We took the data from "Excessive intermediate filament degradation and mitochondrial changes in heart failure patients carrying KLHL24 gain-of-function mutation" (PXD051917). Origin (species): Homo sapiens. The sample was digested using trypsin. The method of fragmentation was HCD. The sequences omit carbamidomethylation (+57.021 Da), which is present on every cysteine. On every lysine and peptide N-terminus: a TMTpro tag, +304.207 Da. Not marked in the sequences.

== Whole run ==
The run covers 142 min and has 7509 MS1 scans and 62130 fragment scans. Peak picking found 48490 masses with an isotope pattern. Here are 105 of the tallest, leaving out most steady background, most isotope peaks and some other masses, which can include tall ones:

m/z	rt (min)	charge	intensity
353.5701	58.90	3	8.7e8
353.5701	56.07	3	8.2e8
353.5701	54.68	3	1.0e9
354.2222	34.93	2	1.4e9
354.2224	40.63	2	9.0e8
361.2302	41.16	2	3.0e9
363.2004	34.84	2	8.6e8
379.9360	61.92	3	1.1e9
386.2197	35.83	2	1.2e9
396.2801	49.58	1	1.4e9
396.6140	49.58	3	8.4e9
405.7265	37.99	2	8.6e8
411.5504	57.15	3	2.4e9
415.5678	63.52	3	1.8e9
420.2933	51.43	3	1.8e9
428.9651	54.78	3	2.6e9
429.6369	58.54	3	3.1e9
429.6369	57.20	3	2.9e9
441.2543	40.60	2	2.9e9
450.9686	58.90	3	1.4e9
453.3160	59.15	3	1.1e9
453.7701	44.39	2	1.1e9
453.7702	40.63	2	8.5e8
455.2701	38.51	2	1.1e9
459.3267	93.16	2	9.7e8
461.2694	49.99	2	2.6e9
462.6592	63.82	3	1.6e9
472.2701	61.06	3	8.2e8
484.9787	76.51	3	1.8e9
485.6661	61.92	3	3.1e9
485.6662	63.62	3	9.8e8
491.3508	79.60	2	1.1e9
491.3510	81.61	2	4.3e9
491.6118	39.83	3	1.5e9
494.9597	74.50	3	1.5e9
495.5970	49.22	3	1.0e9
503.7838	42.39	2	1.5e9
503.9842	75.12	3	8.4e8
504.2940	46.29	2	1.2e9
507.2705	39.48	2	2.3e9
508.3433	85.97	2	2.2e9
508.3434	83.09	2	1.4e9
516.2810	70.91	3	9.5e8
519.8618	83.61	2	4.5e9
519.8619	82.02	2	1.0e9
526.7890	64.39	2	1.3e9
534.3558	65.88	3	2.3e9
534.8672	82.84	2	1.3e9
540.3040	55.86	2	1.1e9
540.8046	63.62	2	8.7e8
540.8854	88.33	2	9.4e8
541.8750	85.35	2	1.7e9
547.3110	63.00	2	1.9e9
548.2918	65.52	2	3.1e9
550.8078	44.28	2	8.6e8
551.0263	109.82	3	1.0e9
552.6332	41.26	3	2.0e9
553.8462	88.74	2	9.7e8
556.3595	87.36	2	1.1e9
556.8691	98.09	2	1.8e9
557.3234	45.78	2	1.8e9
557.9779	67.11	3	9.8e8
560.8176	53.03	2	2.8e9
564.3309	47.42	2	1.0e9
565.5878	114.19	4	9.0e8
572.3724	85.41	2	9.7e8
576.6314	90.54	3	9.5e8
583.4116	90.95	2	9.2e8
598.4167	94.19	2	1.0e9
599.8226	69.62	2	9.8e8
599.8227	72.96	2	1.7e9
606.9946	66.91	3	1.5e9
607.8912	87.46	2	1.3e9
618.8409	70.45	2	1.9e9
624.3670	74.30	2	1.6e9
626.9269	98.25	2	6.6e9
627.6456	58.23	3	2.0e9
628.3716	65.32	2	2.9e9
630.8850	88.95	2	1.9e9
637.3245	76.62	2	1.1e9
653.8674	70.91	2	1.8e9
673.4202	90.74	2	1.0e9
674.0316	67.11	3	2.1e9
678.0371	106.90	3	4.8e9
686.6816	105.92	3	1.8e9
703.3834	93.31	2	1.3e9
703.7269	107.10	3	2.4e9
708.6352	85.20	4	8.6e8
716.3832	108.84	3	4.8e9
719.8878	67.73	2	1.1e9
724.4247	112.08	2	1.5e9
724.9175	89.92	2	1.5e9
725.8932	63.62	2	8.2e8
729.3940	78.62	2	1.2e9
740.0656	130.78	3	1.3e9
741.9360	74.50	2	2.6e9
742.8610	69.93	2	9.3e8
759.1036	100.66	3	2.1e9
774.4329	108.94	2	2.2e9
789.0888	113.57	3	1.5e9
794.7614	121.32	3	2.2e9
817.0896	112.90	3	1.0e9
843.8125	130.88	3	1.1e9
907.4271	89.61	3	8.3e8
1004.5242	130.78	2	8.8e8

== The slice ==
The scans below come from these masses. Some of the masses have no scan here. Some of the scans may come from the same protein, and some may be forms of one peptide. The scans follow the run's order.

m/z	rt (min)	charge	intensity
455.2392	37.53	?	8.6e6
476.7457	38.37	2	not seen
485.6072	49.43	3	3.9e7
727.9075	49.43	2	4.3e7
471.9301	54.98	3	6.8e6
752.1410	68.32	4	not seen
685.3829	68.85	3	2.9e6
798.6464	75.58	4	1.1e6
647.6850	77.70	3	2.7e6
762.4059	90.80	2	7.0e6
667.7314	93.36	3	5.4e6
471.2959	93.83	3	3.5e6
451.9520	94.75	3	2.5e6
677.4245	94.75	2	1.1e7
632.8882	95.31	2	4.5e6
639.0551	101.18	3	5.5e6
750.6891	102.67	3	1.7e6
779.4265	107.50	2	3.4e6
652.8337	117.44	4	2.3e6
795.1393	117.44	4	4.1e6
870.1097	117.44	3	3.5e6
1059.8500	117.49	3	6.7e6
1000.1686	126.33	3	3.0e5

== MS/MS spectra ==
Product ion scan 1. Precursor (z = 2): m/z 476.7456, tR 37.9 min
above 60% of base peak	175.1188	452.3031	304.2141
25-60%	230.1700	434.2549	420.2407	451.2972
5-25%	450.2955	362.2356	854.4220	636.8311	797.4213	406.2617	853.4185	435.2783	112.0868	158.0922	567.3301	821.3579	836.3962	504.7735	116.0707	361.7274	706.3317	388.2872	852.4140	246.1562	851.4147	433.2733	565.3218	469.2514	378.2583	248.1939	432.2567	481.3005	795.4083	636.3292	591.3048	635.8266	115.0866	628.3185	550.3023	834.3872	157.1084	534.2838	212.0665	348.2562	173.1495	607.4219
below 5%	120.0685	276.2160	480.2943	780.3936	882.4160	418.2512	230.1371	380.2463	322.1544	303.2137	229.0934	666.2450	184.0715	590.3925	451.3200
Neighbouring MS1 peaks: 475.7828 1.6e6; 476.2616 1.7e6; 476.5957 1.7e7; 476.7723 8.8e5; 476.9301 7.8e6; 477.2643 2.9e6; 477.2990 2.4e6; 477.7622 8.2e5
Candidates, best first: no peptide assigned

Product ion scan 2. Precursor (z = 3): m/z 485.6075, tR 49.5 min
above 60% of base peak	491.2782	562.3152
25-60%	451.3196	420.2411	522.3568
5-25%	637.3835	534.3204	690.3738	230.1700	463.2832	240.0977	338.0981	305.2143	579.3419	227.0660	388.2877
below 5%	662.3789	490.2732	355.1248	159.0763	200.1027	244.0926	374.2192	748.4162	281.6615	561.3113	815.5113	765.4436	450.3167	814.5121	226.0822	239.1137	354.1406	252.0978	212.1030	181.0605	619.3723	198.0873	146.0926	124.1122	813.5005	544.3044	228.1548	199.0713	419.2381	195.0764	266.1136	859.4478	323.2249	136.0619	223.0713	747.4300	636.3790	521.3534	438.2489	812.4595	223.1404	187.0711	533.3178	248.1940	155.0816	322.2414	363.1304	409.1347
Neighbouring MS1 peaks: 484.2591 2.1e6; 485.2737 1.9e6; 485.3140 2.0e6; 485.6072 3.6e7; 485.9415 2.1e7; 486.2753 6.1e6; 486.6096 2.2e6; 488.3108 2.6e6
Candidates, best first:
1. DAAQQDAK, probability 0.99
Fragment matches: {"internal DA-28": 159.0763, "internal DA": 187.0711, "internal AQ": 200.1027, "internal QD": 244.0926, "intact tag": 305.2143, "y4-18^2+": 374.2192, "b1": 420.2411, "y5-18^2+": 438.2489, "y1": 451.3196, "a2": 463.2832, "b2": 491.2782, "y2": 522.3568, "a3": 534.3204, "b3-18": 544.3044, "b3": 562.3152, "y3-18": 619.3723, "y3": 637.3835, "a4": 662.3789, "b4": 690.3738, "y4-18": 747.4300, "y4-17": 748.4162, "y4": 765.4436}

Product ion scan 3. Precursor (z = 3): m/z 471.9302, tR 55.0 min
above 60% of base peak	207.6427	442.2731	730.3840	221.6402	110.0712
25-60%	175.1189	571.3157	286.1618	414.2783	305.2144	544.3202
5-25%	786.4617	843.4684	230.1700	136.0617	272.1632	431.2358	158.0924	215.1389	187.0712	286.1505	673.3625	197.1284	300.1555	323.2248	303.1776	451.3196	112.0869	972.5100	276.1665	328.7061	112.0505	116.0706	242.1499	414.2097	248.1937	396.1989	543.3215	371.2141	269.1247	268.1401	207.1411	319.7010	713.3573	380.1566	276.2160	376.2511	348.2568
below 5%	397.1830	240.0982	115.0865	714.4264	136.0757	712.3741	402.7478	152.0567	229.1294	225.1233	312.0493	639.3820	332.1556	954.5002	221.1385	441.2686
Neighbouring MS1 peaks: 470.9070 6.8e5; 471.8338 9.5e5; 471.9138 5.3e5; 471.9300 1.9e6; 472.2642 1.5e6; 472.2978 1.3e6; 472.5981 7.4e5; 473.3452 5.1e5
Candidates, best first:
1. HEIGELQQR, probability 0.99
Fragment matches: {"imm. H": 110.0712, "imm. R-17": 112.0869, "y1-17": 158.0924, "y1": 175.1189, "internal GE": 187.0712, "b1^2+": 221.6402, "internal LQ": 242.1499, "y2-17": 286.1505, "b2^2+": 286.1618, "internal EIG": 300.1555, "y2": 303.1776, "intact tag": 305.2144, "b4^2+": 371.2141, "y3-17": 414.2097, "a1": 414.2783, "y3": 431.2358, "b1": 442.2731, "a2": 543.3215, "y4": 544.3202, "b2": 571.3157, "y5": 673.3625, "y6-18": 712.3741, "y6-17": 713.3573, "y6": 730.3840, "y7": 843.4684, "y8-18": 954.5002, "y8": 972.5100}

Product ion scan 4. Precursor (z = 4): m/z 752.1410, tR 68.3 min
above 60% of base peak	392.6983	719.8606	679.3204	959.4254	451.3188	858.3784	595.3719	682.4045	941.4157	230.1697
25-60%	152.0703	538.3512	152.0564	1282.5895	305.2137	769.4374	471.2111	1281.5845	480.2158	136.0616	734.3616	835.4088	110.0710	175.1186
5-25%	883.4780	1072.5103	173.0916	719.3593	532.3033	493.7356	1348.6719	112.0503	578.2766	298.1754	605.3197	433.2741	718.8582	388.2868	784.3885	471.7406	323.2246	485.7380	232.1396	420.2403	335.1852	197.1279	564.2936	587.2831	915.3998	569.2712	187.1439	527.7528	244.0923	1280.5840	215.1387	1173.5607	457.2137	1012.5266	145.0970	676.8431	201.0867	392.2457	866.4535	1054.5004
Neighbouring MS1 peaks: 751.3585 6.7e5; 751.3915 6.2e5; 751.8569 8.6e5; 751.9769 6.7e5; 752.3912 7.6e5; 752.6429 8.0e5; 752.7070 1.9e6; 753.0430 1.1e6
Candidates, best first:
1. QGDETPSTNNGSDDEKTGLK, probability 0.90
Fragment matches: {"intact tag": 305.2137, "b1": 433.2741, "y1": 451.3188, "b3": 605.3197, "b4": 734.3616, "b5": 835.4088}

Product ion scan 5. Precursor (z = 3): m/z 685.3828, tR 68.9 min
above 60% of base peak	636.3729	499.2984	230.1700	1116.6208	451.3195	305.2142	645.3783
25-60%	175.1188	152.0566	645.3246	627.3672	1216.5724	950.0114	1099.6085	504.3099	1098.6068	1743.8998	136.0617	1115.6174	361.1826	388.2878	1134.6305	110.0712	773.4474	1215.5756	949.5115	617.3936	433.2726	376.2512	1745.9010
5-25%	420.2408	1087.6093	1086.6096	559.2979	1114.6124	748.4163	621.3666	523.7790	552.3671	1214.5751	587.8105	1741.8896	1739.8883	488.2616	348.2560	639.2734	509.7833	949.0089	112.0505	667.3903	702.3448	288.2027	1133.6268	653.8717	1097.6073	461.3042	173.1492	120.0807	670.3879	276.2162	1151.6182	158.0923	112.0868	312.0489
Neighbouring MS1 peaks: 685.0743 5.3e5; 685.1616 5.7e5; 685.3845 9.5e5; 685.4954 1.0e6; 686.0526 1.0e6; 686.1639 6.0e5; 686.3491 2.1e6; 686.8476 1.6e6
Candidates, best first:
1. QVTDLEAEREQK, probability 0.90
Fragment matches: {"imm. R-17": 112.0868, "intact tag": 305.2142, "b1": 433.2726, "y1": 451.3195, "y8^2+": 653.8717, "b4": 748.4163}

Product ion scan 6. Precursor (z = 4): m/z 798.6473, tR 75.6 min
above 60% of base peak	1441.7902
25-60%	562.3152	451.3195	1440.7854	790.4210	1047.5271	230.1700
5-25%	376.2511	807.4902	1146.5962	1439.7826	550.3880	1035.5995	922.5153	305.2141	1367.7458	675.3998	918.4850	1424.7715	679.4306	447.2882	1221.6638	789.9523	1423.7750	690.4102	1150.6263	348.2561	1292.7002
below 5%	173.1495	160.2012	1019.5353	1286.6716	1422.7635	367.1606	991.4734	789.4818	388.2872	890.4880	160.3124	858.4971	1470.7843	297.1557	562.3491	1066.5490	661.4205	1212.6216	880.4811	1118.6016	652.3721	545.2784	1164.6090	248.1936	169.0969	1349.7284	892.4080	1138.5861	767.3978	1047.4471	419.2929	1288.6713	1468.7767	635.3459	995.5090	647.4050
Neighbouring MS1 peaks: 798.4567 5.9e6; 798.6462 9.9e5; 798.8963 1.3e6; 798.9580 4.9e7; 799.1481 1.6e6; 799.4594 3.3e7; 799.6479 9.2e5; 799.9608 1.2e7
Candidates, best first:
1. GSLQPAPAQPPGDPAAQASVSNGEDAGGGAGR, probability 0.60
Fragment matches: {"intact tag": 305.2141, "y7": 545.2784, "b3": 562.3491, "b4": 690.4102, "b6": 858.4971, "y12": 1047.4471}

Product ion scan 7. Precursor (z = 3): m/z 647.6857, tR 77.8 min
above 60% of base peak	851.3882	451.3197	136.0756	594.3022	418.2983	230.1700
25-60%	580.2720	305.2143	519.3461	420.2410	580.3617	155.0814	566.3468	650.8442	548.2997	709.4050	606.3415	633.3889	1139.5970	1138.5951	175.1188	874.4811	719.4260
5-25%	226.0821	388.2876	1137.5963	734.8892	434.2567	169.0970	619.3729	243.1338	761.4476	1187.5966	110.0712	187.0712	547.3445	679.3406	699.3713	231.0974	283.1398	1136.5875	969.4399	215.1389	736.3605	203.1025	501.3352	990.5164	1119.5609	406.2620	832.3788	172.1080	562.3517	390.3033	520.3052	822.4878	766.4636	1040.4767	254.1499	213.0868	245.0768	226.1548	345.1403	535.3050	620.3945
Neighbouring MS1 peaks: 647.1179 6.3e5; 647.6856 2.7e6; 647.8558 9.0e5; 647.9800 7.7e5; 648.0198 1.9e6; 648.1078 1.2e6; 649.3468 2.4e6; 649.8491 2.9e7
Candidates, best first:
1. LTNQNDELEEK, probability 0.99
Fragment matches: {"intact tag": 305.2143, "a1": 390.3033, "b1": 418.2983, "y1": 451.3197, "b2-18": 501.3352, "b2": 519.3461, "y2-18": 562.3517, "y2": 580.3617, "b3": 633.3889, "y3": 709.4050, "b4": 761.4476, "y4": 822.4878, "b6": 990.5164, "b7": 1119.5609}

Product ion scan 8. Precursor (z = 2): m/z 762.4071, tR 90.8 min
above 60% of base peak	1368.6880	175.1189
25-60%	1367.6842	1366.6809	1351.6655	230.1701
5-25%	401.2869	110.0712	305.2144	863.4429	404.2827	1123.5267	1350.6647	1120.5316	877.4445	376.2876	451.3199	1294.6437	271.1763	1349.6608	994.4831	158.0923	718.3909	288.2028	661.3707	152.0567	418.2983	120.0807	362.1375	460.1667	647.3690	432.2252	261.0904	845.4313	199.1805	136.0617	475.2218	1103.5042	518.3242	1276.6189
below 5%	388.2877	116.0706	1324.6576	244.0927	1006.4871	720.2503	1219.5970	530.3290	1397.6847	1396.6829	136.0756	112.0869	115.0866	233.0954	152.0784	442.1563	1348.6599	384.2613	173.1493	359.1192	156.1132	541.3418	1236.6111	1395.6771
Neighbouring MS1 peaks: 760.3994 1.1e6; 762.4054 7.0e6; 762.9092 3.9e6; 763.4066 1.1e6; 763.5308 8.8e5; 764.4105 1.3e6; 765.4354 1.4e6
Candidates, best first:
1. VNEDTMELLR, probability 0.85
2. VNEDTMELIR, probability 0.10
The I/L forms fit the peaks equally well.
Fragment matches for the leading candidate: {"imm. R-17": 112.0869, "y1-17": 158.0923, "y1": 175.1189, "y2-17": 271.1763, "y2": 288.2028, "intact tag": 305.2144, "internal NED": 359.1192, "internal TME": 362.1375, "a1": 376.2876, "y3-17": 384.2613, "y3": 401.2869, "b1": 404.2827, "internal NEDT": 460.1667, "internal TMEL": 475.2218, "b2": 518.3242, "y4": 530.3290, "b3": 647.3690, "y5": 661.3707, "b5-18": 845.4313, "b5": 863.4429, "y7": 877.4445, "b6": 994.4831, "y8": 1006.4871, "y9-17": 1103.5042, "y9": 1120.5316, "b7": 1123.5267, "b8": 1236.6111}

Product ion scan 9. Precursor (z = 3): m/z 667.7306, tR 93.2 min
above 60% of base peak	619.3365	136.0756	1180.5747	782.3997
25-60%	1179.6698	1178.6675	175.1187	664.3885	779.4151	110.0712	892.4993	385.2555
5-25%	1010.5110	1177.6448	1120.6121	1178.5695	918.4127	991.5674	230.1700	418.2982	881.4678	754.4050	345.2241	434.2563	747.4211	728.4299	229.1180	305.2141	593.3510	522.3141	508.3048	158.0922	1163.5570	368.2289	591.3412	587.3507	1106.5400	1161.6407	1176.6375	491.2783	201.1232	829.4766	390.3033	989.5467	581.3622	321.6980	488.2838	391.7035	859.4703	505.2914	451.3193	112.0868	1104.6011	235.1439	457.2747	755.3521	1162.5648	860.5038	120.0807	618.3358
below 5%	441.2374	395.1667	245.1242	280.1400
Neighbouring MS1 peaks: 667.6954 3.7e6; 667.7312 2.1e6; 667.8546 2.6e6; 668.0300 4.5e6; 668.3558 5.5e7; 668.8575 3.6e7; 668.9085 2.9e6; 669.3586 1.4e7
Candidates, best first:
1. IHSITGLPPAMQK, probability 0.90
Fragment matches: {"imm. H": 110.0712, "intact tag": 305.2141, "b3^2+": 321.6980, "a1": 390.3033, "b1": 418.2982, "y1": 451.3193, "b6^2+": 457.2747, "y6^2+": 488.2838}
Probably mixed in: EGQYVEVLDAAHPLR (3+), giving y1 175.1187, y3 385.2555, b2 491.2783, y4 522.3141, y5 593.3510, b3 619.3365, y6 664.3885, y7 779.4151, b4 782.3997, b5 881.4678, y8 892.4993, y9 991.5674, b6 1010.5110, y10 1120.6121

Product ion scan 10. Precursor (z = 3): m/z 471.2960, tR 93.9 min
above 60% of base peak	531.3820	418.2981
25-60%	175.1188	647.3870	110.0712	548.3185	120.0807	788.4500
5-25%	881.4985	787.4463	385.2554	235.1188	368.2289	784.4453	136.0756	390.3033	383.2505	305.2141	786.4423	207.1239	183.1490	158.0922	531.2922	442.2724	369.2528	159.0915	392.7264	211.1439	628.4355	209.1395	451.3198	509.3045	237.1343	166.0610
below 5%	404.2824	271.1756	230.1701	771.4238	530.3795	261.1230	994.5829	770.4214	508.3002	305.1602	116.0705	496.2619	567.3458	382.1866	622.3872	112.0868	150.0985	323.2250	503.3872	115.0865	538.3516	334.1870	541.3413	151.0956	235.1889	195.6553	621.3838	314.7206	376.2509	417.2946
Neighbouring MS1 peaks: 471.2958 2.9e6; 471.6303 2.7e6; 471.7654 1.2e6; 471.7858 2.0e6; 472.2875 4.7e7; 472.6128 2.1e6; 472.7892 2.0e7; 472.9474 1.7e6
Candidates, best first:
1. ILPHVYPIR, probability 0.99
Fragment matches: {"imm. H": 110.0712, "imm. R-17": 112.0868, "imm. Y": 136.0756, "y1-17": 158.0922, "y1": 175.1188, "internal LP-28": 183.1490, "internal PH-28": 207.1239, "internal HV-28": 209.1395, "internal LP": 211.1439, "internal PH": 235.1188, "internal HV": 237.1343, "internal YP": 261.1230, "y2-17": 271.1756, "intact tag": 305.2141, "internal PHV": 334.1870, "y3-17": 368.2289, "b4^2+": 383.2505, "y3": 385.2554, "a1": 390.3033, "y6^2+": 392.7264, "b1": 418.2981, "a2": 503.3872, "y4-17": 531.2922, "b2": 531.3820, "y4": 548.3185, "b3": 628.4355, "y5": 647.3870, "y6": 784.4453, "y7": 881.4985, "y8": 994.5829}

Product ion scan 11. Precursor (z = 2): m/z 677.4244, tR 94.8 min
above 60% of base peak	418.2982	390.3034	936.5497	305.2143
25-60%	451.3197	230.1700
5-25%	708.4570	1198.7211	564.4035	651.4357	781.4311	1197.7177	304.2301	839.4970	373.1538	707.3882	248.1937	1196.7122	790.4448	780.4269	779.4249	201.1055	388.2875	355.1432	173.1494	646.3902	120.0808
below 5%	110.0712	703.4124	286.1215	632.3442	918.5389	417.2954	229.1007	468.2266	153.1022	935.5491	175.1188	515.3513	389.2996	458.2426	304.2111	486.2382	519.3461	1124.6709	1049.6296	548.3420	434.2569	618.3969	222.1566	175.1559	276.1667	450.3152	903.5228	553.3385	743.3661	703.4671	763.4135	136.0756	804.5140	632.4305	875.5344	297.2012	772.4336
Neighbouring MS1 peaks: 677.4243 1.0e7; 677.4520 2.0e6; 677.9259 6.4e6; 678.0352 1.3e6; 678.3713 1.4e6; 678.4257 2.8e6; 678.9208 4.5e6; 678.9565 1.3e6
Candidates, best first:
1. LPMGSIK, probability 0.99
Fragment matches: {"internal PM-28": 201.1055, "internal PM": 229.1007, "internal PMG": 286.1215, "intact tag": 305.2143, "internal PMGS": 373.1538, "a1": 390.3034, "b1": 418.2982, "y1": 451.3197, "internal PMGSI": 486.2382, "b2": 515.3513, "y2": 564.4035, "a3": 618.3969, "b3": 646.3902, "y3": 651.4357, "b4": 703.4124, "y4": 708.4570, "b5-18": 772.4336, "b5": 790.4448, "y5": 839.4970, "a6": 875.5344, "b6": 903.5228, "y6-18": 918.5389, "y6": 936.5497}

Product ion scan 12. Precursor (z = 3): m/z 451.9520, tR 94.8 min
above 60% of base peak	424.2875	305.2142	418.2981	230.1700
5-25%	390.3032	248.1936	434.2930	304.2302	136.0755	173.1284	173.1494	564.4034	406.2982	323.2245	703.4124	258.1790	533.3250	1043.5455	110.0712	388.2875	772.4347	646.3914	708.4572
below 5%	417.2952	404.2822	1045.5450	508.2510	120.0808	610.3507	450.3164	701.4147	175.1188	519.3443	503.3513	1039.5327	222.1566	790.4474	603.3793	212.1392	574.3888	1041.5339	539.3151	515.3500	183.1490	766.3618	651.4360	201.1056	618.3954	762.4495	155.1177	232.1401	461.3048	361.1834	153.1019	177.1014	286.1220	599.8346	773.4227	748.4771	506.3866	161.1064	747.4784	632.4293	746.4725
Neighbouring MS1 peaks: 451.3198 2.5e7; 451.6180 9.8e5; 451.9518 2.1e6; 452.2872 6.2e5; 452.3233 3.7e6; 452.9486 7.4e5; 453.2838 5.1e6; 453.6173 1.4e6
The same neutral mass as scan 11, in a different charge state and at about the same time. Recurring here: that scan's b1, b2, b3, b4, b5, y2, y3 and y4.
Candidates, best first:
1. LPMGSIK, probability 0.99
Fragment matches: {"internal PMG": 286.1220, "intact tag": 305.2142, "a1": 390.3032, "b1": 418.2981, "y1-17": 434.2930, "b2": 515.3500, "y2": 564.4034, "a3": 618.3954, "b3": 646.3914, "y3": 651.4360, "b4": 703.4124, "y4": 708.4572, "a5": 762.4495, "b5-18": 772.4347, "b5": 790.4474}

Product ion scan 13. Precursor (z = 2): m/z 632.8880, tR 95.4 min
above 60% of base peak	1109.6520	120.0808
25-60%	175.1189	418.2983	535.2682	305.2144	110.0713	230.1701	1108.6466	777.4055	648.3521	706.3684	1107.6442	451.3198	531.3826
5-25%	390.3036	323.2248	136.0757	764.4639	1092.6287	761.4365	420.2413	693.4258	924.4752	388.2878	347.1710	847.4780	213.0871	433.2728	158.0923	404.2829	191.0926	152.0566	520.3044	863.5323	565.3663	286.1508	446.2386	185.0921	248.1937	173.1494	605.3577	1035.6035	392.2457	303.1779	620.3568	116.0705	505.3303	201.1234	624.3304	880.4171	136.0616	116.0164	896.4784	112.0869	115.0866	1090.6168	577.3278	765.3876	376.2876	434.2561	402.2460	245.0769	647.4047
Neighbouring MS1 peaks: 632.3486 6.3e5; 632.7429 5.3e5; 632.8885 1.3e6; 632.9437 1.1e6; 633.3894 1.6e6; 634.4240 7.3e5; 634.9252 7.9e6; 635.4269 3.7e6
Candidates, best first:
1. IFQAVVQR, probability 0.99
Fragment matches: {"imm. R-17": 112.0869, "imm. F": 120.0808, "y1-17": 158.0923, "y1": 175.1189, "y2-17": 286.1508, "y2": 303.1779, "intact tag": 305.2144, "internal FQA": 347.1710, "a1": 390.3036, "y3": 402.2460, "b1": 418.2983, "internal FQAV": 446.2386, "b2": 565.3663, "b3": 693.4258, "b4": 764.4639, "y7": 847.4780, "b5": 863.5323}

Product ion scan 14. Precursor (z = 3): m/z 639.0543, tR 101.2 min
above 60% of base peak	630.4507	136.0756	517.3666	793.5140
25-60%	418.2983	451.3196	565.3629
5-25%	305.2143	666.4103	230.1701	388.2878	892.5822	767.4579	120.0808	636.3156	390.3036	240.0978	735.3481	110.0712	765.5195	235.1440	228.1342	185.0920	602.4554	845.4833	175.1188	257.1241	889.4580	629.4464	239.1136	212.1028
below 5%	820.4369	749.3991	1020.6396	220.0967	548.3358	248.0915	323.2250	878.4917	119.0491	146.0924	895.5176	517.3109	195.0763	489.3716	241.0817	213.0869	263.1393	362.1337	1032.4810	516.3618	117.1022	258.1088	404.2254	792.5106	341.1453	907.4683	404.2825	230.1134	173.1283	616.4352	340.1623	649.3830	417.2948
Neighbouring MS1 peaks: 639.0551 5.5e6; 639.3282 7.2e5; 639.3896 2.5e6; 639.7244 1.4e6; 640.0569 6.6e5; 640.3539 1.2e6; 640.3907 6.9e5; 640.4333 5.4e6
Candidates, best first:
1. IVIYVQQTTNK, probability 0.99
Fragment matches: {"imm. Y": 136.0756, "internal QT-18": 212.1028, "internal VQ": 228.1342, "internal QT": 230.1134, "internal YV-28": 235.1440, "internal QQ": 257.1241, "internal YV": 263.1393, "intact tag": 305.2143, "a1": 390.3036, "b1": 418.2983, "y1": 451.3196, "a2": 489.3716, "b2": 517.3666, "y2-17": 548.3358, "y2": 565.3629, "a3": 602.4554, "b3": 630.4507, "y3-17": 649.3830, "y3": 666.4103, "a4": 765.5195, "y4": 767.4579, "b4": 793.5140, "y5-17": 878.4917, "b5": 892.5822, "y5": 895.5176, "b6": 1020.6396}

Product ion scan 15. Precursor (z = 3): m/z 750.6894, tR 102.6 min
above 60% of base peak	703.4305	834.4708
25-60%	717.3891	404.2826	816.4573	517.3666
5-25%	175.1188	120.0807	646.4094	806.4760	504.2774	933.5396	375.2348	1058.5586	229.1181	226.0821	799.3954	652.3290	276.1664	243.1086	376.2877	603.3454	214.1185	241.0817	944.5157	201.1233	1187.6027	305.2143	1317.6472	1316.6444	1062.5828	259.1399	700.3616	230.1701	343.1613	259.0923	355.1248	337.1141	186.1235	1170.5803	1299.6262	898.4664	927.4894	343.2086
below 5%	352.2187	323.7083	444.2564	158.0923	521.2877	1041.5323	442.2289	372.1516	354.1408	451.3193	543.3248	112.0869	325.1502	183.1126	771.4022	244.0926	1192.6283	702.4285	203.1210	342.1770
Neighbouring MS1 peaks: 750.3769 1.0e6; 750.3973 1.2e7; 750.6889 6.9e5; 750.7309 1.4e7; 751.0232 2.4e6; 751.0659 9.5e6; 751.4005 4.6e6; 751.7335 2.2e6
Candidates, best first:
1. ESMFVFSSDDEEVTPAR, probability 0.90
Fragment matches: {"imm. R-17": 112.0869, "imm. F": 120.0807, "y1-17": 158.0923, "y1": 175.1188, "y4-17^2+": 214.1185, "intact tag": 305.2143, "y3": 343.2086, "y4": 444.2564, "b2": 521.2877, "y5": 543.3248, "b3": 652.3290, "a4": 771.4022, "b4": 799.3954, "b5": 898.4664}
Probably mixed in: VLEGMVEENQVNVEVTR (3+), giving y2 276.1664, y3 375.2348, y4 504.2774, b2 517.3666, y5 603.3454, b3 646.4094, b4 703.4305, y6 717.3891, y7 816.4573, b5 834.4708, b6 933.5396, y8 944.5157, y9 1058.5586, b7 1062.5828, y10 1187.6027, y11 1316.6444

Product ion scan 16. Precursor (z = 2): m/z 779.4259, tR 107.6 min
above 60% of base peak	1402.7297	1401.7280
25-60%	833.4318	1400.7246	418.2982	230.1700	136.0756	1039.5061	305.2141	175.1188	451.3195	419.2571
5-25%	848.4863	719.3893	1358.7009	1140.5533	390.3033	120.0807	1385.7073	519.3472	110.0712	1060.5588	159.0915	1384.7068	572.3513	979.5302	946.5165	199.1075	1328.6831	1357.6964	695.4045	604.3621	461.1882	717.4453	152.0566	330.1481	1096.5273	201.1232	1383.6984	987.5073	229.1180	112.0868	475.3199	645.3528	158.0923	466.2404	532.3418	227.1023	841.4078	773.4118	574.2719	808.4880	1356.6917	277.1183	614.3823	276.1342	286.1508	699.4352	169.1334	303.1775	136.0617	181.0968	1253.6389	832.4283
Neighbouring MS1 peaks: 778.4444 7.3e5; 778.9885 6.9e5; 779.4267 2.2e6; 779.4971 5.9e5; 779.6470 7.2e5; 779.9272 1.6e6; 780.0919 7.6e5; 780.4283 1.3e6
Candidates, best first:
1. LTPTMMLYAGR, probability 0.99
Fragment matches: {"imm. R-17": 112.0868, "imm. Y": 136.0756, "y1-17": 158.0923, "y1": 175.1188, "y3-17": 286.1508, "y3": 303.1775, "intact tag": 305.2141, "internal PTM": 330.1481, "a1": 390.3033, "b1": 418.2982, "internal PTMM": 461.1882, "y4": 466.2404, "b2": 519.3472, "internal PTMML": 574.2719, "b4-18": 699.4352, "b4": 717.4453, "y7": 841.4078, "b5": 848.4863, "b6": 979.5302, "y9": 1039.5061, "y10": 1140.5533}

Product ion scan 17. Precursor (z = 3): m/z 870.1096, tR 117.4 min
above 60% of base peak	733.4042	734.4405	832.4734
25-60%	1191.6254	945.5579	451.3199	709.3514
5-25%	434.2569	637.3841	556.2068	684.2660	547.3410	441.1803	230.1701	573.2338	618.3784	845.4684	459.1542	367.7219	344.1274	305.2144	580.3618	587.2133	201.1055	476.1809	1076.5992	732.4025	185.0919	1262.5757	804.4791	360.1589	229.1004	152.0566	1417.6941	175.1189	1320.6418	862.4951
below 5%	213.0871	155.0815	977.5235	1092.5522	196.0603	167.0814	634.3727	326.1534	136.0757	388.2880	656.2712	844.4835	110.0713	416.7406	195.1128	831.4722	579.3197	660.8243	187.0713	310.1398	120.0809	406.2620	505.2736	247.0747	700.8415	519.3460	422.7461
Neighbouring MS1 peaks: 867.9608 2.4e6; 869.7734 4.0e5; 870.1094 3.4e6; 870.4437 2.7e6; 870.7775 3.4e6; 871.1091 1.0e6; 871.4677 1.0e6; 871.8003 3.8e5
Candidates, best first:
1. ELADVLMDPPMDDQPGEK, probability 0.99
Fragment matches: {"internal PG": 155.0815, "internal DP-28": 185.0919, "internal AD": 187.0713, "internal PP": 195.1128, "internal PM-28": 201.1055, "internal DP": 213.0871, "internal PM": 229.1004, "internal MD": 247.0747, "intact tag": 305.2144, "internal DPP": 310.1398, "internal PPM": 326.1534, "internal MDP": 344.1274, "internal LMD": 360.1589, "y4^2+": 367.7219, "a1": 406.2620, "y5-18^2+": 422.7461, "b1": 434.2569, "internal MDPP": 441.1803, "y1": 451.3199, "internal PMDD": 459.1542, "a2": 519.3460, "b2": 547.3410, "internal PPMDD": 556.2068, "y2": 580.3618, "internal PMDDQ": 587.2133, "b3": 618.3784, "y3": 637.3841, "y9^2+": 660.8243, "internal PPMDDQ": 684.2660, "y10-17^2+": 700.8415, "y10^2+": 709.3514, "b4": 733.4042, "y4": 734.4405, "a5": 804.4791, "b5": 832.4734, "y5-18": 844.4835, "y5-17": 845.4684, "y5": 862.4951, "b6": 945.5579, "y6": 977.5235, "b7": 1076.5992, "y7": 1092.5522, "b8": 1191.6254, "y9": 1320.6418, "y10": 1417.6941}

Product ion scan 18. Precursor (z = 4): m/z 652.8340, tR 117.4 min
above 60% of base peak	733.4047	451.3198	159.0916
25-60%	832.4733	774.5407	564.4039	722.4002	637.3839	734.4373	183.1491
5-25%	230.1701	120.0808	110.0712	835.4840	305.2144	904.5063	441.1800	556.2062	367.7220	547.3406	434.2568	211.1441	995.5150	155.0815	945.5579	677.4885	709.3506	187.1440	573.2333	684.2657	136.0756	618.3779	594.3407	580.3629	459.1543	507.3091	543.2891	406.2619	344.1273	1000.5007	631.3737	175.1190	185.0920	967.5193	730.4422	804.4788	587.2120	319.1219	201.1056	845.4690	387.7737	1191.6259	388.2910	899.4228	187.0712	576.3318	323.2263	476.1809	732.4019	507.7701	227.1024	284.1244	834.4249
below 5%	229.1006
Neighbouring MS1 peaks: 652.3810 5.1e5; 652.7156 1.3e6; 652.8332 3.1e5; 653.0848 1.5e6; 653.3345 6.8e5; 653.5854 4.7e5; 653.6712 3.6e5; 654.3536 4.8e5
Same neutral mass as scan 17, at another charge and at about the same time. Shared peaks include scan 17's b6, b8, y1, y2, y3, y4, y4^2+ and y10^2+.
Candidates, best first:
1. ELADVLMDPPMDDQPGEK, probability 0.99
Fragment matches: {"internal PGE": 284.1244, "intact tag": 305.2144, "internal MDP": 344.1273, "y4^2+": 367.7220, "a1": 406.2619, "b1": 434.2568, "internal MDPP": 441.1800, "y1": 451.3198, "internal PMDD": 459.1543, "b2": 547.3406, "internal PPMDD": 556.2062, "y2": 580.3629, "internal PMDDQ": 587.2120, "b3": 618.3779, "y3": 637.3839, "internal PPMDDQ": 684.2657, "y10^2+": 709.3506, "b4": 733.4047, "y4": 734.4373, "a5": 804.4788, "b5": 832.4733, "y5-17": 845.4690, "b6": 945.5579, "b8": 1191.6259}
Probably mixed in: TTSQLCWPLLK (3+), giving b2 507.3091, y2 564.4039, b3 594.3407, y3 677.4885, b4 722.4002, y4 774.5407, b5 835.4840, b6 995.5150

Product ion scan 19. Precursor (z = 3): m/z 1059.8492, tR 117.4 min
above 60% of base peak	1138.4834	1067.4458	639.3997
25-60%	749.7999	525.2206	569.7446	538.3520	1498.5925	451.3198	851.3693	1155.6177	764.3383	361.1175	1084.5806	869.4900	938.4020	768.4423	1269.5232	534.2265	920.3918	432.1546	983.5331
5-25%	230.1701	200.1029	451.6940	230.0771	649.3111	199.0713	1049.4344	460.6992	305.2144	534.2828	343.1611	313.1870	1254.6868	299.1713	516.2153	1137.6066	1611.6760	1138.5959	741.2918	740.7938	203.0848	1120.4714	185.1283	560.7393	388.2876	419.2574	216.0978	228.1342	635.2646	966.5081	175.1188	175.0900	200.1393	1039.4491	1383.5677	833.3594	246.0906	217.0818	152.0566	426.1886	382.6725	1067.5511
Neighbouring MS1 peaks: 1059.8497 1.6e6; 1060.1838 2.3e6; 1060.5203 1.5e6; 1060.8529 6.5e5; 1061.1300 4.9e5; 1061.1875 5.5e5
Candidates, best first:
1. NDDDSSEAMNDILAQVATNTETSK, probability 0.99
Fragment matches: {"internal AM-28": 175.0900, "internal LA": 185.1283, "internal SE-18": 199.0713, "internal AQ": 200.1029, "internal QV-28": 200.1393, "internal AM": 203.0848, "internal TN": 216.0978, "internal SE": 217.0818, "internal QV": 228.1342, "internal ND": 230.0771, "internal MN": 246.0906, "internal AQV": 299.1713, "intact tag": 305.2144, "internal LAQ": 313.1870, "internal NDI": 343.1611, "internal MND": 361.1175, "b1": 419.2574, "internal AMND": 432.1546, "y1": 451.3198, "b2": 534.2828, "y2": 538.3520, "y3": 639.3997, "b3": 649.3111, "b4": 764.3383, "y4": 768.4423, "b5-18": 833.3594, "b5": 851.3693, "y5": 869.4900, "b6-18": 920.3918, "b6": 938.4020, "y6-17": 966.5081, "y6": 983.5331, "a7": 1039.4491, "b7-18": 1049.4344, "b7": 1067.4458, "y7-17": 1067.5511, "y7": 1084.5806, "b8-18": 1120.4714, "y8-18": 1137.6066, "b8": 1138.4834, "y8-17": 1138.5959, "y8": 1155.6177, "y9": 1254.6868, "b9": 1269.5232, "b10": 1383.5677, "b11": 1498.5925, "b12": 1611.6760}

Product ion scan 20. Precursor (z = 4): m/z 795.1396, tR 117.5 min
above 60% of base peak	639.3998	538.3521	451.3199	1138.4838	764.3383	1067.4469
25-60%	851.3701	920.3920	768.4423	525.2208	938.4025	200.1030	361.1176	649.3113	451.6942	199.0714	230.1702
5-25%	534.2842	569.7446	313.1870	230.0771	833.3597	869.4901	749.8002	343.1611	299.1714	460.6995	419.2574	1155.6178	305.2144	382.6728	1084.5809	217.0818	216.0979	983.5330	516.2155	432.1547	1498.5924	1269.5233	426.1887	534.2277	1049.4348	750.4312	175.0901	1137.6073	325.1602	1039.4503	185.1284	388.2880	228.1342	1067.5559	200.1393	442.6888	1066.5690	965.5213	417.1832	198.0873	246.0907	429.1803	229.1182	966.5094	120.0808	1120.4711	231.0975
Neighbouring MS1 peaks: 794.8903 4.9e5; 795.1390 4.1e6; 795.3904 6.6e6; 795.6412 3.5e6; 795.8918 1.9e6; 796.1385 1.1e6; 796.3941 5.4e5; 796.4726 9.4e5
The same neutral mass as scan 19, at another charge and at about the same time. Recurring here: that scan's y1, y2, y3, y4, y5, y6, y7 and y8.
Candidates, best first:
1. NDDDSSEAMNDILAQVATNTETSK, probability 0.99
Fragment matches: {"internal LA": 185.1284, "internal TN-18": 198.0873, "internal SE-18": 199.0714, "internal AQ": 200.1030, "internal QV-28": 200.1393, "internal TN": 216.0979, "internal SE": 217.0818, "internal QV": 228.1342, "internal DI": 229.1182, "internal ND": 230.0771, "internal TE": 231.0975, "internal MN": 246.0907, "internal AQV": 299.1714, "intact tag": 305.2144, "internal LAQ": 313.1870, "internal NDI": 343.1611, "internal MND": 361.1176, "b1": 419.2574, "internal AMND": 432.1547, "y1": 451.3199, "b2": 534.2842, "y2": 538.3521, "y3": 639.3998, "b3": 649.3113, "y4-18": 750.4312, "b4": 764.3383, "y4": 768.4423, "b5-18": 833.3597, "b5": 851.3701, "y5": 869.4901, "b6-18": 920.3920, "b6": 938.4025, "y6-18": 965.5213, "y6-17": 966.5094, "y6": 983.5330, "a7": 1039.4503, "b7-18": 1049.4348, "y7-18": 1066.5690, "b7": 1067.4469, "y7-17": 1067.5559, "y7": 1084.5809, "b8-18": 1120.4711, "y8-18": 1137.6073, "b8": 1138.4838, "y8": 1155.6178, "b9": 1269.5233, "b11": 1498.5924}

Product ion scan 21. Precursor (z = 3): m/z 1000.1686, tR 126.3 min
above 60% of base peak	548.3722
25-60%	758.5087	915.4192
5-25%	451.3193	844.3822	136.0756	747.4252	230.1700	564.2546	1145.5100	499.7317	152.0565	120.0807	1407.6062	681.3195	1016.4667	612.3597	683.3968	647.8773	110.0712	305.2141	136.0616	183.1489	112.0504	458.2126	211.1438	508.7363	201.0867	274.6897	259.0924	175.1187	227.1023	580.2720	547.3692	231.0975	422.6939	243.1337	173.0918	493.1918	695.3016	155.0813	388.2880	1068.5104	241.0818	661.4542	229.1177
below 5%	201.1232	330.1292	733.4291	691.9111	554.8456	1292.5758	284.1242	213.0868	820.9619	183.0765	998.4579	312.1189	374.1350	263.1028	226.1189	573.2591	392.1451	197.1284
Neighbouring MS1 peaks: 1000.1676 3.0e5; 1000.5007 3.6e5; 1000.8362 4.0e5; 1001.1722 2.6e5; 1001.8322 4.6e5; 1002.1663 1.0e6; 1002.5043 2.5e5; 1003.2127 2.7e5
Candidates, best first:
1. CDTYATEFDLEAEEYVPLPK, probability 0.99
Fragment matches: {"imm. F": 120.0807, "imm. Y": 136.0756, "internal AT-18": 155.0813, "internal AT": 173.0918, "internal EA-18": 183.0765, "internal PL-28": 183.1489, "internal VP": 197.1284, "internal EA": 201.0867, "internal DL-28": 201.1232, "internal PL": 211.1438, "internal TE-18": 213.0868, "internal DL": 229.1177, "internal TE": 231.0975, "internal EE-18": 241.0818, "internal LE": 243.1337, "internal EE": 259.0924, "internal FD": 263.1028, "y2^2+": 274.6897, "intact tag": 305.2141, "internal EAE-18": 312.1189, "internal EAE": 330.1292, "internal EFD-18": 374.1350, "internal EFD": 392.1451, "y1": 451.3193, "internal TEFD": 493.1918, "y2": 548.3722, "b2": 580.2720, "y3": 661.4542, "b3": 681.3195, "y4": 758.5087, "b4": 844.3822, "b5": 915.4192, "b6-18": 998.4579, "b6": 1016.4667, "b7": 1145.5100, "b8": 1292.5758, "b9": 1407.6062}

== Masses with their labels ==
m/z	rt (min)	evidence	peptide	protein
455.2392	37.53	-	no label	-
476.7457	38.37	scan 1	no label	-
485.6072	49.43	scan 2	DAAQQDAK	UBFD1
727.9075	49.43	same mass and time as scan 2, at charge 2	DAAQQDAK	UBFD1
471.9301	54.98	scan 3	HEIGELQQR	TMF1
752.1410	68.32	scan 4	QGDETPSTNNGSDDEKTGLK	RABGAP1
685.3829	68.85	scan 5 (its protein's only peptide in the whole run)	QVTDLEAEREQK	TNIP1 (rests on one peptide)
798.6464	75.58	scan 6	GSLQPAPAQPPGDPAAQASVSNGEDAGGGAGR (uncertain)	UBFD1, if the peptide is right
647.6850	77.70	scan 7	LTNQNDELEEK	TMF1
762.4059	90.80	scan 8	VNEDTMELLR	SLC27A1 (or a close relative)
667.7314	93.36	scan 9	IHSITGLPPAMQK	UBFD1
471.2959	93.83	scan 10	ILPHVYPIR	SLC27A1
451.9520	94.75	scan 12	LPMGSIK	UBFD1
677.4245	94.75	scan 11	LPMGSIK	UBFD1
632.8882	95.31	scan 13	IFQAVVQR	SLC27A1
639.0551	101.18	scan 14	IVIYVQQTTNK	RABGAP1
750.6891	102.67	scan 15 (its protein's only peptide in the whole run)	ESMFVFSSDDEEVTPAR	SESN1 (rests on one peptide)
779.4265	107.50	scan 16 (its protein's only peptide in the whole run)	LTPTMMLYAGR	BCKDK (rests on one peptide)
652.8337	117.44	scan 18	ELADVLMDPPMDDQPGEK	RABGAP1
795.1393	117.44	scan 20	NDDDSSEAMNDILAQVATNTETSK	AP1G1
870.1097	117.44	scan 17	ELADVLMDPPMDDQPGEK	RABGAP1
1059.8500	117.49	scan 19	NDDDSSEAMNDILAQVATNTETSK	AP1G1
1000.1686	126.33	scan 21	CDTYATEFDLEAEEYVPLPK	RUVBL1

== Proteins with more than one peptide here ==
- Scans 2, 9, 11 and 12: 3 peptides of Ubiquitin domain-containing protein UBFD1 (UBFD1, O14562). These scans cover residues 114-126, 168-175 and 251-257 of its 309 residues. Scan 6 may belong here too.
- Scans 3 and 7: 2 peptides of TATA element modulatory factor (TMF1, P82094). These scans cover residues 741-749 and 1024-1034 of its 1093 residues.
- Scans 4, 14, 17 and 18: 3 peptides of Rab GTPase-activating protein 1 (RABGAP1, Q9Y3P9). These scans cover residues 31-50, 63-80 and 329-339 of its 1069 residues.
- Scans 8, 10 and 13: 3 peptides of Long-chain fatty acid transport protein 1 (SLC27A1, Q6PCB7). These scans cover residues 81-88, 412-420 and 424-433 of its 646 residues. 1 of the peptides could also come from a close relative.